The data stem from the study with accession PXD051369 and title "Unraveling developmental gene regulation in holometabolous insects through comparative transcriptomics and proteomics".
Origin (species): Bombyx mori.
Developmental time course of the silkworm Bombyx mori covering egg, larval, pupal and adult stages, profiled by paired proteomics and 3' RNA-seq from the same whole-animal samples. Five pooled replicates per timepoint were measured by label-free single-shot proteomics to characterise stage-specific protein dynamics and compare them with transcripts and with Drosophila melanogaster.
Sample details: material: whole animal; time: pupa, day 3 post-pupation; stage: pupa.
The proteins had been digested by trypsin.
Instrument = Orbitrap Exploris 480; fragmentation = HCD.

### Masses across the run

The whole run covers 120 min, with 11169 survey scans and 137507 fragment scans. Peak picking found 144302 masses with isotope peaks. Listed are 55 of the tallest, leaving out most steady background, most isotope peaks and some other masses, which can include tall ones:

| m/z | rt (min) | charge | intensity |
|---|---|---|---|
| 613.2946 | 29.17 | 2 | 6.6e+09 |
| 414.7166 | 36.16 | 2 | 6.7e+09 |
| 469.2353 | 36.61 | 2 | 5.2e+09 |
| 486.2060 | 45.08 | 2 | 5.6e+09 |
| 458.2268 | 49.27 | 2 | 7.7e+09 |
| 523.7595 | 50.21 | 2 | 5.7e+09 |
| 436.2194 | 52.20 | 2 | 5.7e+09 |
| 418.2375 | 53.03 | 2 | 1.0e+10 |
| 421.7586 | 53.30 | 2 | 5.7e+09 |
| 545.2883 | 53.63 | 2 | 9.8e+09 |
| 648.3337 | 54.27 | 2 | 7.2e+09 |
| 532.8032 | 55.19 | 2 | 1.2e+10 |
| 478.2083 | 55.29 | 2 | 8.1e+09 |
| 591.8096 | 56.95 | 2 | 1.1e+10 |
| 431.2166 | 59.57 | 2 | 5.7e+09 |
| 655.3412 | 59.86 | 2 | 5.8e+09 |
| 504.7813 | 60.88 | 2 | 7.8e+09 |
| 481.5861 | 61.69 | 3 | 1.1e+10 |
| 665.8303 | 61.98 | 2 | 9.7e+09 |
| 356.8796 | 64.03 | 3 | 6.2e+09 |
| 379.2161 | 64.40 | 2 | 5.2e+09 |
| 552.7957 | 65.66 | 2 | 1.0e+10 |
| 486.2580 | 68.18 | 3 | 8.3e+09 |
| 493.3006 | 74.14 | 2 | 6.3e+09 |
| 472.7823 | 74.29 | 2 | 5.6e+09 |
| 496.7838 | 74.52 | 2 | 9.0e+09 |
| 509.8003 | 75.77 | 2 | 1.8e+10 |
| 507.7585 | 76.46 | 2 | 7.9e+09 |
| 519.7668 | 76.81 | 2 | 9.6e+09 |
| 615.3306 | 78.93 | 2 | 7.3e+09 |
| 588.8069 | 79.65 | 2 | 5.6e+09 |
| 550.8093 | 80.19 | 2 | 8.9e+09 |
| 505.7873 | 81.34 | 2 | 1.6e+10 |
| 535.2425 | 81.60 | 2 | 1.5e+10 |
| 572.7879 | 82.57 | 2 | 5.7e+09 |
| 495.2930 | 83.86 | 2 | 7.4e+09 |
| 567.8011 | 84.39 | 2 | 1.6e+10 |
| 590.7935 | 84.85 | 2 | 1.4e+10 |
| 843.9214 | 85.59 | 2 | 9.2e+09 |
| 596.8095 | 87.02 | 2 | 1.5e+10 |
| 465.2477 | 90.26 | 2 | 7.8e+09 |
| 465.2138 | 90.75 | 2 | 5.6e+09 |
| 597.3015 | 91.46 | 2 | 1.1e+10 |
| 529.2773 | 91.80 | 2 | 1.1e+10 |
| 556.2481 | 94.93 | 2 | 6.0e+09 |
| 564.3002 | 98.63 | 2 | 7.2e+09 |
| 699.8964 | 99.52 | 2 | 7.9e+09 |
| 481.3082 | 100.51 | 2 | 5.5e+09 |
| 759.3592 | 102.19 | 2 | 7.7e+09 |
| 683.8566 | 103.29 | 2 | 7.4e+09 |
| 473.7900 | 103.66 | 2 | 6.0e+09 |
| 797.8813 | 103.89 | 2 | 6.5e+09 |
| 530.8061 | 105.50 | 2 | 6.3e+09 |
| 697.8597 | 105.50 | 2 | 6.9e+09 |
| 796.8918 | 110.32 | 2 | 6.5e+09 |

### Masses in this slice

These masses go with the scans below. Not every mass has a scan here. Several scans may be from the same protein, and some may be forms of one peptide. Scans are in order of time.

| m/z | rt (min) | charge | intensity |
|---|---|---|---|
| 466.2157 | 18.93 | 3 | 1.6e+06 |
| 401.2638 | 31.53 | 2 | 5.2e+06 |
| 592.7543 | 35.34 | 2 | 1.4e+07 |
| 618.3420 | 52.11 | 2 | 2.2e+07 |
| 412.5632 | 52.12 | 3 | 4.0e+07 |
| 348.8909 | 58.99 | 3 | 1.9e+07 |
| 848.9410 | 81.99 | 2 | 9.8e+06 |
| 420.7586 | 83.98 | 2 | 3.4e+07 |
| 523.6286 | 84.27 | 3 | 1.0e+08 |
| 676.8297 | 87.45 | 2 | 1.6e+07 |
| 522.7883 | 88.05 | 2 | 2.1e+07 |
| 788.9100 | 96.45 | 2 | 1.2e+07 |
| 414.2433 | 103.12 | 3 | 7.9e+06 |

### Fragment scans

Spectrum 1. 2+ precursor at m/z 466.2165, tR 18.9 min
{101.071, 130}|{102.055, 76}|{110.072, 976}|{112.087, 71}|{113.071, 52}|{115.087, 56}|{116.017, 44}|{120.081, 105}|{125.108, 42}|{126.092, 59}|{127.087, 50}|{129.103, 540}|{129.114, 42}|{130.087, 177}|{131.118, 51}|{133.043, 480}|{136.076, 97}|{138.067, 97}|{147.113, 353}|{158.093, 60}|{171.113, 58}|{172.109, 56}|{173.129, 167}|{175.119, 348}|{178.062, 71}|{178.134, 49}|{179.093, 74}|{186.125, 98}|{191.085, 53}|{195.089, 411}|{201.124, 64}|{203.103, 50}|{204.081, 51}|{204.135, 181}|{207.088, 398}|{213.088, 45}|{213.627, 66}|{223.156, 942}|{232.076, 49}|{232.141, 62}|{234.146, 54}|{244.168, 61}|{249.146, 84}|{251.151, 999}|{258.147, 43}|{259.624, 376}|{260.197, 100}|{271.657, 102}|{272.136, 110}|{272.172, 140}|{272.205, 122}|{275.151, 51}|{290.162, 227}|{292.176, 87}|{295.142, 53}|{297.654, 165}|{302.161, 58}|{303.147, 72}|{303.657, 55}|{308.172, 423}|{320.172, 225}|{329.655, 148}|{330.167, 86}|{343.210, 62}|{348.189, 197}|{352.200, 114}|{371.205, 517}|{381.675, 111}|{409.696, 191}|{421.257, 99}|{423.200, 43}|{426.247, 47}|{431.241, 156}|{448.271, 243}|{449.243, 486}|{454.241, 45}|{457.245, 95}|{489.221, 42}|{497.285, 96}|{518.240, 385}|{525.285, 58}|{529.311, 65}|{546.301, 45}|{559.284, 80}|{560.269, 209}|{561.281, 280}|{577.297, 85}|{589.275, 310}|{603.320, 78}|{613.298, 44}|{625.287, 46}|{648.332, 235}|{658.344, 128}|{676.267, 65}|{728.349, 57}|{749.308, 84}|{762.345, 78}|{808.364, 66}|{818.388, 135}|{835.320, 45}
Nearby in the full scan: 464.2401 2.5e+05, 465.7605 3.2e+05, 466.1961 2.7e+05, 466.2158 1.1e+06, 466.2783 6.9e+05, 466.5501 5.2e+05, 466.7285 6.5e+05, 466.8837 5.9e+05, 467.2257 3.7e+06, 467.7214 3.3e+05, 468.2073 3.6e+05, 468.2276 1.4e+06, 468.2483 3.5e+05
Ions assigned:
- 175.119: y1 +R
- 232.141: y2 +G
- 195.089: b2 +HG
- 308.172: b3 +L
- 158.093: y1-NH3
- 290.162: b3-H2O
- 110.072: imm H
- 112.087: imm R-NH3
- 129.114: imm R
ID: HGLM(ox)NMGR (prob. 15%) or HGLMNM(ox)GR (prob. 10%) or anything else (prob. 75%)
Same sequence; the site is what is uncertain.

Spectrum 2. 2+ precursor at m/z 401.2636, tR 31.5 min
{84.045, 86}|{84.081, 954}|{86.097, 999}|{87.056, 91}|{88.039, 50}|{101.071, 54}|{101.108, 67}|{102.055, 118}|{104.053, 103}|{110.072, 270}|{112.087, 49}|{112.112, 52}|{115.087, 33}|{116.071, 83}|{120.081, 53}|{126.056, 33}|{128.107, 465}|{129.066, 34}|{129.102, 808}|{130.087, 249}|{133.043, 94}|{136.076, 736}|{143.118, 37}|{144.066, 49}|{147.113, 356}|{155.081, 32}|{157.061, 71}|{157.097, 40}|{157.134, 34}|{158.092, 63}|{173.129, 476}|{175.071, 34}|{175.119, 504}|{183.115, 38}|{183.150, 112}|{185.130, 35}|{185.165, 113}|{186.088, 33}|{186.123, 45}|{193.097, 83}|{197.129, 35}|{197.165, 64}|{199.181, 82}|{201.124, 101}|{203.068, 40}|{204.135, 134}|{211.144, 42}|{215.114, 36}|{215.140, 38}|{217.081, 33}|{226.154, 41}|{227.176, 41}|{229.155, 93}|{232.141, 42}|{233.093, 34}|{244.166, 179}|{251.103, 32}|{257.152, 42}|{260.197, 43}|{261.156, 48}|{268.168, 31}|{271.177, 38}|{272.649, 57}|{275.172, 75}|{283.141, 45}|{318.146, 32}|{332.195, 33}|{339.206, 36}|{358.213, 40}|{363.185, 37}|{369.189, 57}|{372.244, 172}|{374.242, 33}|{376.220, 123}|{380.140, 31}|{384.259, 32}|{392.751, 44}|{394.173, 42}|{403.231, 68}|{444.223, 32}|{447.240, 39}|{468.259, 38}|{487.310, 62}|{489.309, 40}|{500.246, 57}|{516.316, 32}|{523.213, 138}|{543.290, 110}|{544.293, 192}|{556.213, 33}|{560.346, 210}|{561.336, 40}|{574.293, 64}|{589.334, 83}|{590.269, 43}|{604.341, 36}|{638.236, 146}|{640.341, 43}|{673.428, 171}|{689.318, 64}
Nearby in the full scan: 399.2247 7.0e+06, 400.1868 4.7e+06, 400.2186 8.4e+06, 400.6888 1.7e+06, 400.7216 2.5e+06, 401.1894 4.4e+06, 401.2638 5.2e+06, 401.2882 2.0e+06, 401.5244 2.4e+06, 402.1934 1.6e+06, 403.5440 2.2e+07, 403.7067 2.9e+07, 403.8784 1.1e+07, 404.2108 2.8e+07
Ions assigned:
- 147.113: y1 +K
- 204.135: y2 +G
- 275.172: y3 +A
- 376.220: y4 +T
- 489.309: y5 +I
- 560.346: y6 +A
- 673.428: y7 +L
- 129.102: y1-H2O
- 130.087: y1-NH3
- 186.123: y2-H2O
- 358.213: y4-H2O
- 101.108: a1
- 392.751: prec-NH3++
- 84.081: imm K-NH3
- 86.097: imm L/I
ID: KLAITAGK (prob. 98%)

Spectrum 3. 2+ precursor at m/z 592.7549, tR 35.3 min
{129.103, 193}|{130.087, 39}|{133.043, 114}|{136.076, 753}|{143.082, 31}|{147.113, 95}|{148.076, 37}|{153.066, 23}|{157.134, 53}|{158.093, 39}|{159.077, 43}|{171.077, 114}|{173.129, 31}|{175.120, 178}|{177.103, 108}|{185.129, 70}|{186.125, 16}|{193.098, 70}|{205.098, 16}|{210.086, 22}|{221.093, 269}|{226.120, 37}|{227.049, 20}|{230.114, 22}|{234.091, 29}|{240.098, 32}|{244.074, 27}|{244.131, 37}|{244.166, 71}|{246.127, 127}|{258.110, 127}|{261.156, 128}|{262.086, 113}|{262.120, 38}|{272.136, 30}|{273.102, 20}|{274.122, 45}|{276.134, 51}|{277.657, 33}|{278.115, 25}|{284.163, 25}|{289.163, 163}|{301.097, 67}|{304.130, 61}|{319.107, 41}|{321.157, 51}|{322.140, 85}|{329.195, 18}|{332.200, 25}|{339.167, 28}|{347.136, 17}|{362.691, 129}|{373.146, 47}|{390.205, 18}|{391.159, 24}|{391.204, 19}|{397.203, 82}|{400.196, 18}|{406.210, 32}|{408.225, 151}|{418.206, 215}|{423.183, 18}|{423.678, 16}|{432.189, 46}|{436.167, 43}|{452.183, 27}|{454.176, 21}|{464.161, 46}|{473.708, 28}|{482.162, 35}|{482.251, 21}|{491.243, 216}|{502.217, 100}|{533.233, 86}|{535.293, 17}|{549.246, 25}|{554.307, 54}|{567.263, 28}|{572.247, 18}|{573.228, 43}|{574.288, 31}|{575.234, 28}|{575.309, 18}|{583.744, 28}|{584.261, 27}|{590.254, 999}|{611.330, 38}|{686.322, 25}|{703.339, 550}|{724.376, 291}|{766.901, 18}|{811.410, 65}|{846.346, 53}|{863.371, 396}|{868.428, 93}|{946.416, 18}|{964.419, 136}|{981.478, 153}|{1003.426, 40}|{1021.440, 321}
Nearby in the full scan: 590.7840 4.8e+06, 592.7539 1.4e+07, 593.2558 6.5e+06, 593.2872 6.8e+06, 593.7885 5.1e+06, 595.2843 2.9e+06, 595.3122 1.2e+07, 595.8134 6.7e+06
Ions assigned:
- 175.120: y1 +R
- 289.163: y2 +N
- 418.206: y3 +E
- 533.233: y4 +D
- 590.254: y5 +G
- 703.339: y6 +I
- 863.371: y7 +C(cam)
- 432.189: y7++
- 964.419: y8 +T
- 1021.440: y9 +G
- 221.093: b2 +YG
- 322.140: b3 +T
- 158.093: y1-NH3
- 272.136: y2-NH3
- 400.196: y3-H2O
- 572.247: y5-H2O
- 573.228: y5-NH3
- 846.346: y7-NH3
- 423.183: y7-H2O++
- 423.678: y7-NH3++
- 946.416: y8-H2O
- 473.708: y8-H2O++
- 1003.426: y9-H2O
- 502.217: y9-H2O++
- 304.130: b3-H2O
- 464.161: b4-H2O
- 193.098: a2
- 159.077: internal-GT
- 234.091: internal-TC(cam)-CO
- 244.074: internal-TC(cam)-H2O
- 246.127: internal-C(cam)I-CO
- 262.086: internal-TC(cam)
- 274.122: internal-C(cam)I
- 301.097: internal-GTC(cam)-H2O
- 319.107: internal-GTC(cam)
- 133.043: imm C(cam)
- 136.076: imm Y
ID: YGTC(cam)IGDENR (prob. 99%)

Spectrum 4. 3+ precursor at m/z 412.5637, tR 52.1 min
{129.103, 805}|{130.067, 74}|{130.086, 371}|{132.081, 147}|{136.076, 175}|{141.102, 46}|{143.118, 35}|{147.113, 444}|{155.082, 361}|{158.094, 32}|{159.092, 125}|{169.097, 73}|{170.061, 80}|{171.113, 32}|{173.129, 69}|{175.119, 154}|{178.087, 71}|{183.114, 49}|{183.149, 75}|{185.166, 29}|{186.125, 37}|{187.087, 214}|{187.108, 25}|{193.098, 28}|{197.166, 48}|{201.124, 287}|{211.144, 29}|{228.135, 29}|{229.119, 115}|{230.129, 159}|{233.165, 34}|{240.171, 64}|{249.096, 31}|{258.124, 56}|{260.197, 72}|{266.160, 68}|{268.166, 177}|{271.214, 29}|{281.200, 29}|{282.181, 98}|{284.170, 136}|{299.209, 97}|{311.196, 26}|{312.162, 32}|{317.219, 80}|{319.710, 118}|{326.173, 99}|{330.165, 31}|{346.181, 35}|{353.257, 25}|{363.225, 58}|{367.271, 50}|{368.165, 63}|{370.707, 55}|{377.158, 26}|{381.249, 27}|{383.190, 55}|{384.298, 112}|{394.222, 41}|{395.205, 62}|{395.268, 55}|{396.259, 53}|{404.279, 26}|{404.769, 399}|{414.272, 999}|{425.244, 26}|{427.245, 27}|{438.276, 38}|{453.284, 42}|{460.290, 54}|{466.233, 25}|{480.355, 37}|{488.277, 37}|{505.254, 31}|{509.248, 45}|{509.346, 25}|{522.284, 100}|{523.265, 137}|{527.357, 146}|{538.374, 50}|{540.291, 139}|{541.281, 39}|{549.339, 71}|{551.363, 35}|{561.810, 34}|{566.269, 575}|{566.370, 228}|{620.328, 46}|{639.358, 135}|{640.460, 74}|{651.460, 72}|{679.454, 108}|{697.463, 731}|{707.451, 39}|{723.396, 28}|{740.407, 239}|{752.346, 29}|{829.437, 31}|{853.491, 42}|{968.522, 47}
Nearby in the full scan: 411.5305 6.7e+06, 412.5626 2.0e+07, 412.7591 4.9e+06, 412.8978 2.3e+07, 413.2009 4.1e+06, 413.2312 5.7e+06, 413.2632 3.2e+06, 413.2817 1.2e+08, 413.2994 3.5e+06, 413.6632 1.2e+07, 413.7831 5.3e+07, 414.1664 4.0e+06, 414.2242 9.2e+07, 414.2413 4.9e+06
Ions assigned:
- 147.113: y1 +K
- 284.170: y2 +H
- 540.291: y4 +QQ
- 639.358: y5 +V
- 740.407: y6 +T
- 370.707: y6++
- 853.491: y7 +I
- 427.245: y7++
- 968.522: y8 +D
- 155.082: b2 +GP
- 268.166: b3 +L
- 383.190: b4 +D
- 129.103: y1-H2O
- 130.086: y1-NH3
- 266.160: y2-H2O
- 394.222: y3-H2O
- 395.205: y3-NH3
- 523.265: y4-NH3
- 240.171: a3
- 326.173: internal-PLD
- 330.165: internal-DIT
ID: GPLDITVQQHK (prob. 99%)

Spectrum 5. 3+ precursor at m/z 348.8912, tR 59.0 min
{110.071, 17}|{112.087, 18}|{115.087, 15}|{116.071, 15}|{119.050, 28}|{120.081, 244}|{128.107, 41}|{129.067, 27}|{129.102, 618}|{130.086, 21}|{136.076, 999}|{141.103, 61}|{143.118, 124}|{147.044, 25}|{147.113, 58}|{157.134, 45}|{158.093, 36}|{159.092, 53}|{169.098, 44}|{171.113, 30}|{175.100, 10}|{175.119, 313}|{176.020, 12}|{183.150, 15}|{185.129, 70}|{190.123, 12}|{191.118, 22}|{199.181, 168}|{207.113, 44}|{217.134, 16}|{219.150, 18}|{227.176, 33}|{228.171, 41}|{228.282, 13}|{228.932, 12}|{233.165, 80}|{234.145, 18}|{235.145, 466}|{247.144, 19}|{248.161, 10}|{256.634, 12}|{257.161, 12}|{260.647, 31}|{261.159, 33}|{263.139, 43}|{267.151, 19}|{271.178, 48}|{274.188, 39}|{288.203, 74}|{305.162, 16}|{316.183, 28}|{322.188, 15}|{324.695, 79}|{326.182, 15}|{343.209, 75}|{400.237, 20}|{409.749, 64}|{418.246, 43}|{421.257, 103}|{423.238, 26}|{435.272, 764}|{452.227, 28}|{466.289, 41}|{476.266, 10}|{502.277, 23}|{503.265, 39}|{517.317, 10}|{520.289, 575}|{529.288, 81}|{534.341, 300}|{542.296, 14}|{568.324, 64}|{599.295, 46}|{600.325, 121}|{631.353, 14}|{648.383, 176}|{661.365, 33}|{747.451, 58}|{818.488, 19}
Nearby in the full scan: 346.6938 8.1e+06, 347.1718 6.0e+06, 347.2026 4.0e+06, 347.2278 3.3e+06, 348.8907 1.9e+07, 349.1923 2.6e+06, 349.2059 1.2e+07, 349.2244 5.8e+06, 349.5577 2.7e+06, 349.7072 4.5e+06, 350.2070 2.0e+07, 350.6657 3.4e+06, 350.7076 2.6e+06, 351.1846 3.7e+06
Ions assigned:
- 175.119: y1 +R
- 322.188: y2 +F
- 423.238: y3 +T
- 520.289: y4 +P
- 260.647: y4++
- 648.383: y5 +K
- 324.695: y5++
- 747.451: y6 +V
- 818.488: y7 +A
- 409.749: y7++
- 466.289: y8++ +L
- 227.176: b2 +LL
- 158.093: y1-NH3
- 305.162: y2-NH3
- 502.277: y4-H2O
- 503.265: y4-NH3
- 631.353: y5-NH3
- 316.183: y5-NH3++
- 199.181: a2
- 112.087: imm R-NH3
- 120.081: imm F
ID: LLAVKPTFR (prob. 99%)

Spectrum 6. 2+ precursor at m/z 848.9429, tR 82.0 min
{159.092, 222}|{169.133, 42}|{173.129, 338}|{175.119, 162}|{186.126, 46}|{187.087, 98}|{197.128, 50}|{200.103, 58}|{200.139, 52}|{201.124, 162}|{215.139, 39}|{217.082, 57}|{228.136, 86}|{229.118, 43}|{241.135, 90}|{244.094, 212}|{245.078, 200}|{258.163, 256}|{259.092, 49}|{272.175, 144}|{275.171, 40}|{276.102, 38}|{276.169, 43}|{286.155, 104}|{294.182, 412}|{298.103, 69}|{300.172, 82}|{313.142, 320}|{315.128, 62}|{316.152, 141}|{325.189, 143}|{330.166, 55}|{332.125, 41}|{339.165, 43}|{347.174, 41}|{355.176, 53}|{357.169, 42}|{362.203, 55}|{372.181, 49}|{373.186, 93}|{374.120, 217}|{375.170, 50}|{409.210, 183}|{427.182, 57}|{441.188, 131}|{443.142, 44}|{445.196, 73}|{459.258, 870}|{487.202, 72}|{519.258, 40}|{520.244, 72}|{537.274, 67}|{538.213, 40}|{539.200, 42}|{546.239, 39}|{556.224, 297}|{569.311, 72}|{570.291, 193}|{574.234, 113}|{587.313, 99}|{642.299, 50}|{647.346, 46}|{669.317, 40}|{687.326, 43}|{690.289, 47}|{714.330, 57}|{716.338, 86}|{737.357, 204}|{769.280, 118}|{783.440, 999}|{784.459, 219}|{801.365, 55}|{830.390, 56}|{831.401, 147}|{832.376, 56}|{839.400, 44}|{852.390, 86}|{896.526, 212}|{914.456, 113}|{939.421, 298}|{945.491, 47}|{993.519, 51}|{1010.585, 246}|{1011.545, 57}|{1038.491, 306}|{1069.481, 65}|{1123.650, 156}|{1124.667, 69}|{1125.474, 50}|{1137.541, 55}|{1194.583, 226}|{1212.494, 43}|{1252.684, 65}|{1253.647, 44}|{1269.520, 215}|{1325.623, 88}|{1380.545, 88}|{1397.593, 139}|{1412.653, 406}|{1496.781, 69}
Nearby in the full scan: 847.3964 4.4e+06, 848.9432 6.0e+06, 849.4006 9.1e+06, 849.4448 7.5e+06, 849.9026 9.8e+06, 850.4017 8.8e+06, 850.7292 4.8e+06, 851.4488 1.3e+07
Ions assigned:
- 275.171: y2 +QK
- 362.203: y3 +S
- 459.258: y4 +P
- 587.313: y5 +Q
- 783.440: y7 +PV
- 896.526: y8 +L
- 1123.650: y10 +LN
- 1252.684: y11 +E
- 1496.781: y13 +DE
- 201.124: b2 +SI
- 316.152: b3 +D
- 445.196: b4 +E
- 574.234: b5 +E
- 687.326: b6 +L
- 801.365: b7 +N
- 914.456: b8 +L
- 569.311: y5-H2O
- 570.291: y5-NH3
- 993.519: y9-NH3
- 427.182: b4-H2O
- 556.224: b5-H2O
- 669.317: b6-H2O
- 173.129: a2
- 546.239: a5
- 325.189: internal-NLP
- 374.120: internal-DEE
- 487.202: internal-IDEE
ID: SIDEELNLPVQPSQK (prob. 99%)

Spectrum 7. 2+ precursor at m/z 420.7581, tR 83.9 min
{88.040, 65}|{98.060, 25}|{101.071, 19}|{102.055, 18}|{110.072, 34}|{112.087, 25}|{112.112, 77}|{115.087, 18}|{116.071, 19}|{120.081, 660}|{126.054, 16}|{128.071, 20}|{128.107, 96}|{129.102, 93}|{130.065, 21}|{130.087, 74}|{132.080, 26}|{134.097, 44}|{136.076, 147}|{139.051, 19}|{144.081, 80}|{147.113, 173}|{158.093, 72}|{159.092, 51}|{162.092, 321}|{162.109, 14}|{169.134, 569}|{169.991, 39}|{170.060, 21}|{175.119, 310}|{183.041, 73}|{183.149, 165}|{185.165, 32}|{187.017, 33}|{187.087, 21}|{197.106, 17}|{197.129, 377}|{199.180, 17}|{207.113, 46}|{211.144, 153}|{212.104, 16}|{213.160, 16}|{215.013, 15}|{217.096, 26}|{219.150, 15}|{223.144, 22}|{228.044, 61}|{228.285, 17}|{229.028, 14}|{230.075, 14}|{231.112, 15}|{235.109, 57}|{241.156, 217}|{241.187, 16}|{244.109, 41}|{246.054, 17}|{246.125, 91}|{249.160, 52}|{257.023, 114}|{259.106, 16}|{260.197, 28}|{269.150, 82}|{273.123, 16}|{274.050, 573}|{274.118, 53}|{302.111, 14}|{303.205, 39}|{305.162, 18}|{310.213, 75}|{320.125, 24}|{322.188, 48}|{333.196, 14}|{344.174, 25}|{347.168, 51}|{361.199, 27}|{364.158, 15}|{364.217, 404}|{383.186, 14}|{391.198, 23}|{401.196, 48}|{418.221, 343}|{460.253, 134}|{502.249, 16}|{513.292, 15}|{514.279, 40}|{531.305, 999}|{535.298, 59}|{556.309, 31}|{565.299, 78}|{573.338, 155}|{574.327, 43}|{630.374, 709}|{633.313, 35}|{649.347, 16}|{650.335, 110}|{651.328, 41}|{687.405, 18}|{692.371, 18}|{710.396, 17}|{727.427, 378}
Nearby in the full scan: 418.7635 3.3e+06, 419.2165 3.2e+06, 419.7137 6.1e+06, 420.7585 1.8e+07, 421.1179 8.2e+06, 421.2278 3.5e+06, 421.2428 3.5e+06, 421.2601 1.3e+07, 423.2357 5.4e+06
Ions assigned:
- 175.119: y1 +R
- 361.199: y2 +W
- 418.221: y3 +G
- 531.305: y4 +I
- 630.374: y5 +V
- 727.427: y6 +P
- 364.217: y6++
- 211.144: b2 +LP
- 310.213: b3 +V
- 158.093: y1-NH3
- 344.174: y2-NH3
- 401.196: y3-NH3
- 513.292: y4-H2O
- 514.279: y4-NH3
- 710.396: y6-NH3
- 183.149: a2
- 112.087: imm R-NH3
- 159.092: imm W
ID: LPVIGWR (prob. 99%)

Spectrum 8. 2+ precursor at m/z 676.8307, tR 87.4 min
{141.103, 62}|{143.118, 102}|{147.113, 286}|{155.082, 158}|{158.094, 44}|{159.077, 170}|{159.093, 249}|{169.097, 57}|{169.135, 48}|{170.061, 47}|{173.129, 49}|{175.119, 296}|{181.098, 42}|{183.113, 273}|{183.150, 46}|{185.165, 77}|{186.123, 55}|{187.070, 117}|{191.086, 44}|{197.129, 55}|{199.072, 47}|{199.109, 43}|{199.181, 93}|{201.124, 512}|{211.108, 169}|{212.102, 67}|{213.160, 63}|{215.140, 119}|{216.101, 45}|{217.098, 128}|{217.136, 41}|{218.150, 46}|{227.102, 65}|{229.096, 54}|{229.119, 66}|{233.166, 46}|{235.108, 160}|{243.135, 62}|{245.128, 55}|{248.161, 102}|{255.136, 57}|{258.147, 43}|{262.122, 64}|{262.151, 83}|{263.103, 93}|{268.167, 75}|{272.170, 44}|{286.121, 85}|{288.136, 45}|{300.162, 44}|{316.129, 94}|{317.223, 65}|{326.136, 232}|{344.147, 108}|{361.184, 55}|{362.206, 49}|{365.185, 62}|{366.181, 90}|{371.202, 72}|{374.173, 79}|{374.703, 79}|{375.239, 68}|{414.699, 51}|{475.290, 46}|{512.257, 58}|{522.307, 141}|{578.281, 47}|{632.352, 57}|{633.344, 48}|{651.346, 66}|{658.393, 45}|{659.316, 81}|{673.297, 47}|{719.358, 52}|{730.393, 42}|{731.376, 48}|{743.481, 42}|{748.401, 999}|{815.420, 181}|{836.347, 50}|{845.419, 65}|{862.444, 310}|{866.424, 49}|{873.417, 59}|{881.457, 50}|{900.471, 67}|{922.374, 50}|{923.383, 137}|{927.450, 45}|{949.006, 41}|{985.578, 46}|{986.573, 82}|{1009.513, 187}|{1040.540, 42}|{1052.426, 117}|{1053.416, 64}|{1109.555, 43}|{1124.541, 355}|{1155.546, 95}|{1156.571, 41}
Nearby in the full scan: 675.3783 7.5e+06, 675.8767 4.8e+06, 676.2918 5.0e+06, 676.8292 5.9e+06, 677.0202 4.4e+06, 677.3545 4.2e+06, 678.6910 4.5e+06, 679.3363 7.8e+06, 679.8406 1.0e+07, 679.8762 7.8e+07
Ions assigned:
- 175.119: y1 +R
- 262.151: y2 +S
- 375.239: y3 +I
- 522.307: y4 +F
- 651.346: y5 +E
- 748.401: y6 +P
- 374.703: y6++
- 862.444: y7 +N
- 1009.513: y8 +F
- 1124.541: y9 +D
- 229.119: b2 +EV
- 344.147: b3 +D
- 158.094: y1-NH3
- 245.128: y2-NH3
- 633.344: y5-H2O
- 730.393: y6-H2O
- 731.376: y6-NH3
- 845.419: y7-NH3
- 211.108: b2-H2O
- 326.136: b3-H2O
- 201.124: a2
- 374.173: internal-PEF
ID: EVDFNPEFISR (prob. 99%)

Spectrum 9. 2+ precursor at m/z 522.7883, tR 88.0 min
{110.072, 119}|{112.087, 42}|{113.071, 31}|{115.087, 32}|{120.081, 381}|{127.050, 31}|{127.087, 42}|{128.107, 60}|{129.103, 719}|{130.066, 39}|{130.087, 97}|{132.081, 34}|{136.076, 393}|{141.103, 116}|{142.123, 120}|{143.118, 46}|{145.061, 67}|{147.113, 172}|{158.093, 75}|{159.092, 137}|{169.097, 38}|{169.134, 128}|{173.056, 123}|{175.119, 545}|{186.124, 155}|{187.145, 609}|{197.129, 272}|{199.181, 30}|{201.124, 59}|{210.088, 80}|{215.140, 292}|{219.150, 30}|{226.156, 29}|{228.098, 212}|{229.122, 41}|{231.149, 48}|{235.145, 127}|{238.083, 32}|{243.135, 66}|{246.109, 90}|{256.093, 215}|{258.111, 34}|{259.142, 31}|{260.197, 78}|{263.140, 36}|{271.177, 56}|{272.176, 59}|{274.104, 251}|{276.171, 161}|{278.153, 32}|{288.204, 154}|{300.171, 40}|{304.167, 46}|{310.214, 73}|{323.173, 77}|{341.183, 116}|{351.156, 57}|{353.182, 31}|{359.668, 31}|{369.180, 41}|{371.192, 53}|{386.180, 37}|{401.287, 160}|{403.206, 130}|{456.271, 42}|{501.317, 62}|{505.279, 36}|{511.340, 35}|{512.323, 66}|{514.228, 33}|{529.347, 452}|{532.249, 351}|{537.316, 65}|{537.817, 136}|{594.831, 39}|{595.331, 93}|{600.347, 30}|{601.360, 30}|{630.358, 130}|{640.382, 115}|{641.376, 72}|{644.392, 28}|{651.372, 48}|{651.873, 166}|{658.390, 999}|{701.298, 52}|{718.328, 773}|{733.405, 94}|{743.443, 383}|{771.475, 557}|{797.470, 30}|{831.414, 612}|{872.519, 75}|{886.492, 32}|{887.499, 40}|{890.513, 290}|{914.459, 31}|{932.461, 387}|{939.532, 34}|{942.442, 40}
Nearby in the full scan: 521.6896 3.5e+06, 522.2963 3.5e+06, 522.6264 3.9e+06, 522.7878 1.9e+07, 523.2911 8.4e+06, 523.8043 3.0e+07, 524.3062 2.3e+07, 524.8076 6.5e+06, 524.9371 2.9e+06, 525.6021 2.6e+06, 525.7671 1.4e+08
Ions assigned:
- 175.119: y1 +R
- 288.204: y2 +L
- 401.287: y3 +L
- 529.347: y4 +Q
- 658.390: y5 +E
- 771.475: y6 +L
- 872.519: y7 +T
- 173.056: b2 +DG
- 274.104: b3 +T
- 158.093: y1-NH3
- 271.177: y2-NH3
- 511.340: y4-H2O
- 512.323: y4-NH3
- 640.382: y5-H2O
- 456.271: y8-H2O++
- 256.093: b3-H2O
- 369.180: b4-H2O
- 145.061: a2
- 246.109: a3
- 353.182: internal-LEQ-H2O
- 371.192: internal-LEQ
- 112.087: imm R-NH3
ID: DGTLEQLLR (prob. 99%)

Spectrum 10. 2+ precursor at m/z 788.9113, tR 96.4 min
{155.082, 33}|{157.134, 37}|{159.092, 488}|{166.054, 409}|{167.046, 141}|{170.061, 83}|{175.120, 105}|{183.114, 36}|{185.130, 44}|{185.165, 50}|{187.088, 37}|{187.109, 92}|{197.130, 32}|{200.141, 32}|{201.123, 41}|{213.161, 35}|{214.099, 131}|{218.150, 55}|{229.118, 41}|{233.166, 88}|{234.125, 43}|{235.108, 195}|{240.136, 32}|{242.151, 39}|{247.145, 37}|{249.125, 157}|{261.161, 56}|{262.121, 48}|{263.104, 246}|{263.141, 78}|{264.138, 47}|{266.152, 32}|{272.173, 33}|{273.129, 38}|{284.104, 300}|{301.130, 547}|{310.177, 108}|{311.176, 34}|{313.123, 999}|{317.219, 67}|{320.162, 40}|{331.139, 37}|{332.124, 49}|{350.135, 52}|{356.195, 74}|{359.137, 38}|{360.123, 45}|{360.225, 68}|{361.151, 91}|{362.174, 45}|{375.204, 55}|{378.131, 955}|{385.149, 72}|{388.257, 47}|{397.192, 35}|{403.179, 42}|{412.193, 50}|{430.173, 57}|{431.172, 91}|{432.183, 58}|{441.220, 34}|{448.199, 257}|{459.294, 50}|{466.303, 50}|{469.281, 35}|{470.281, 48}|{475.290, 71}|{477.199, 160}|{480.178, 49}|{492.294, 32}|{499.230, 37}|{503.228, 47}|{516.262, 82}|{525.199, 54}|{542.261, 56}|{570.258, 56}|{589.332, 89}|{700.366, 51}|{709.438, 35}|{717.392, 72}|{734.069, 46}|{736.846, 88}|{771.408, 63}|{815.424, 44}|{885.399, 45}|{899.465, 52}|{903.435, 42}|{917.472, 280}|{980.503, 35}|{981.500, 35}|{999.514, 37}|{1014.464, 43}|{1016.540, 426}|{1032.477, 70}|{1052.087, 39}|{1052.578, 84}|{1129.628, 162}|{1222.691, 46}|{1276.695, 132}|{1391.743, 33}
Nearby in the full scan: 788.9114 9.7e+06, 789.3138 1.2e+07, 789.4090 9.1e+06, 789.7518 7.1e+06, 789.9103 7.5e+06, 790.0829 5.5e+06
Ions assigned:
- 317.219: y3 +GLK
- 388.257: y4 +A
- 475.290: y5 +S
- 589.332: y6 +N
- 717.392: y7 +Q
- 917.472: y9 +EA
- 1016.540: y10 +V
- 1129.628: y11 +I
- 1276.695: y12 +F
- 301.130: b2 +WN
- 448.199: b3 +F
- 700.366: y7-NH3
- 771.408: y8-NH3
- 899.465: y9-H2O
- 999.514: y10-NH3
- 284.104: b2-NH3
- 431.172: b3-NH3
- 242.151: internal-AGL
- 375.204: internal-NFI
- 159.092: imm W
ID: WNFIVEAQNSAGLK (prob. 99%)

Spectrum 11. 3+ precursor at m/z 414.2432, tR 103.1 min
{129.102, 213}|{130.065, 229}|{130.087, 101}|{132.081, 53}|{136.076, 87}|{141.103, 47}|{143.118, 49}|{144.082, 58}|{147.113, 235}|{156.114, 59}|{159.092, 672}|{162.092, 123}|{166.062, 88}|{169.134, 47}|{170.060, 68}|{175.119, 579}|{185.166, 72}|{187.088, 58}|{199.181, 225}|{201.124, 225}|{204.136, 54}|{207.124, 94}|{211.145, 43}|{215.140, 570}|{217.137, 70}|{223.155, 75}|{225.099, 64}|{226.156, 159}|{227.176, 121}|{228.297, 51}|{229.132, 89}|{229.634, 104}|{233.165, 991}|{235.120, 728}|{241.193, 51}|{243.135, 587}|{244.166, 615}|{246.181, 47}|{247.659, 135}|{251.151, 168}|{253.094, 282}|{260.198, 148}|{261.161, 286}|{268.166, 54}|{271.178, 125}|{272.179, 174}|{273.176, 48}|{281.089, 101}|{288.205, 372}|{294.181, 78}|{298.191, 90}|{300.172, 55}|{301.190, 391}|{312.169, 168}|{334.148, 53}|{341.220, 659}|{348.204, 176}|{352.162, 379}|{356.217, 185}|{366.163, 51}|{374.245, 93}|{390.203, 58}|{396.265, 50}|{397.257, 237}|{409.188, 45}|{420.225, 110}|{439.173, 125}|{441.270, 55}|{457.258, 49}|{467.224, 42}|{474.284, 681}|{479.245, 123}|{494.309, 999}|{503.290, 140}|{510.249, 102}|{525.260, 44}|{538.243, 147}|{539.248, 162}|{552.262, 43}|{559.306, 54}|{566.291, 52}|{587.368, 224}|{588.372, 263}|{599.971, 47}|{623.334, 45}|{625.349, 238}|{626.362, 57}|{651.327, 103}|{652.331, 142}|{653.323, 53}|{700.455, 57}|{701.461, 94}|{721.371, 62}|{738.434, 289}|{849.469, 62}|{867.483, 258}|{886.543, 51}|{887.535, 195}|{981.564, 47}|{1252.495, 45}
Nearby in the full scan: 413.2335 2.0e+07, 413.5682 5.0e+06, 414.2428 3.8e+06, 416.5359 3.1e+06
Ions assigned:
- 147.113: y1 +K
- 260.198: y2 +I
- 397.257: y3 +H
- 494.309: y4 +P
- 247.659: y4++
- 625.349: y5 +M
- 738.434: y6 +L
- 867.483: y7 +E
- 261.161: b2 +FL
- 374.245: b3 +L
- 503.290: b4 +E
- 129.102: y1-H2O
- 130.087: y1-NH3
- 849.469: y7-H2O
- 233.165: a2
- 348.204: internal-PHI
- 356.217: internal-LLE
- 366.163: internal-MPH
- 479.245: internal-LMPH
ID: FLLELMPHIK (prob. 99%)
Looks chimeric with: VDHWLLWLR, 3+, precursor 413.23. Ions: y1 175.119, y2 288.205, b3 352.162, y3 474.284, b4 538.243, y4 587.368, b5 651.327, y5 700.455

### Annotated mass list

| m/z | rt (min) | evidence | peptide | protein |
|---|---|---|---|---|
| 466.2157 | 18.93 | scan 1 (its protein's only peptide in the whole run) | HGLM(ox)NMGR (only a guess) | Sterile alpha motif domain-containing protein 5 (A0A8R2HQR9), if the peptide is right (rests on one peptide) |
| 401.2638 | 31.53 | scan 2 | KLAITAGK | Dystroglycan 1 (A0A8R2DNK9) |
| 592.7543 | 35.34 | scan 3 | YGTC(cam)IGDENR | Dystroglycan 1 (A0A8R2DNK9) |
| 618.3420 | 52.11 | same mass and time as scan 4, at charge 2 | GPLDITVQQHK | Dystroglycan 1 (A0A8R2DNK9) |
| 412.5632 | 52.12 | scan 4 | GPLDITVQQHK | Dystroglycan 1 (A0A8R2DNK9) |
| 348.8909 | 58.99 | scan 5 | LLAVKPTFR | Dystroglycan 1 (A0A8R2DNK9) |
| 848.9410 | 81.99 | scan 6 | SIDEELNLPVQPSQK | Endoplasmic reticulum transmembrane helix translocase (A0A8R1WLI7) |
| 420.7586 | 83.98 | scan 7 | LPVIGWR | Dystroglycan 1 (A0A8R2DNK9) |
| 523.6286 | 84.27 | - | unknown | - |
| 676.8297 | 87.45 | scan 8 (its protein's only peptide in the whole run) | EVDFNPEFISR | Multifunctional methyltransferase subunit TRM112-like protein (A0A8R2ARF1) (rests on one peptide) |
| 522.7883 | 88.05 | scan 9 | DGTLEQLLR | Dystroglycan 1 (A0A8R2DNK9) |
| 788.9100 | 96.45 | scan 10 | WNFIVEAQNSAGLK | Dystroglycan 1 (A0A8R2DNK9) |
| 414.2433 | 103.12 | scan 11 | FLLELMPHIK | Endoplasmic reticulum transmembrane helix translocase (A0A8R1WLI7) |

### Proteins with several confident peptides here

- Scans 2, 3, 4, 5, 7, 9 and 10: 7 peptides of Dystroglycan 1 (A0A8R2DNK9). These scans cover residues 152-161, 257-281, 577-584, 643-656 and 659-669 of its 1181 residues.
- Scans 6 and 11: 2 peptides of Endoplasmic reticulum transmembrane helix translocase (A0A8R1WLI7). These scans cover residues 746-760 and 787-796 of its 1160 residues.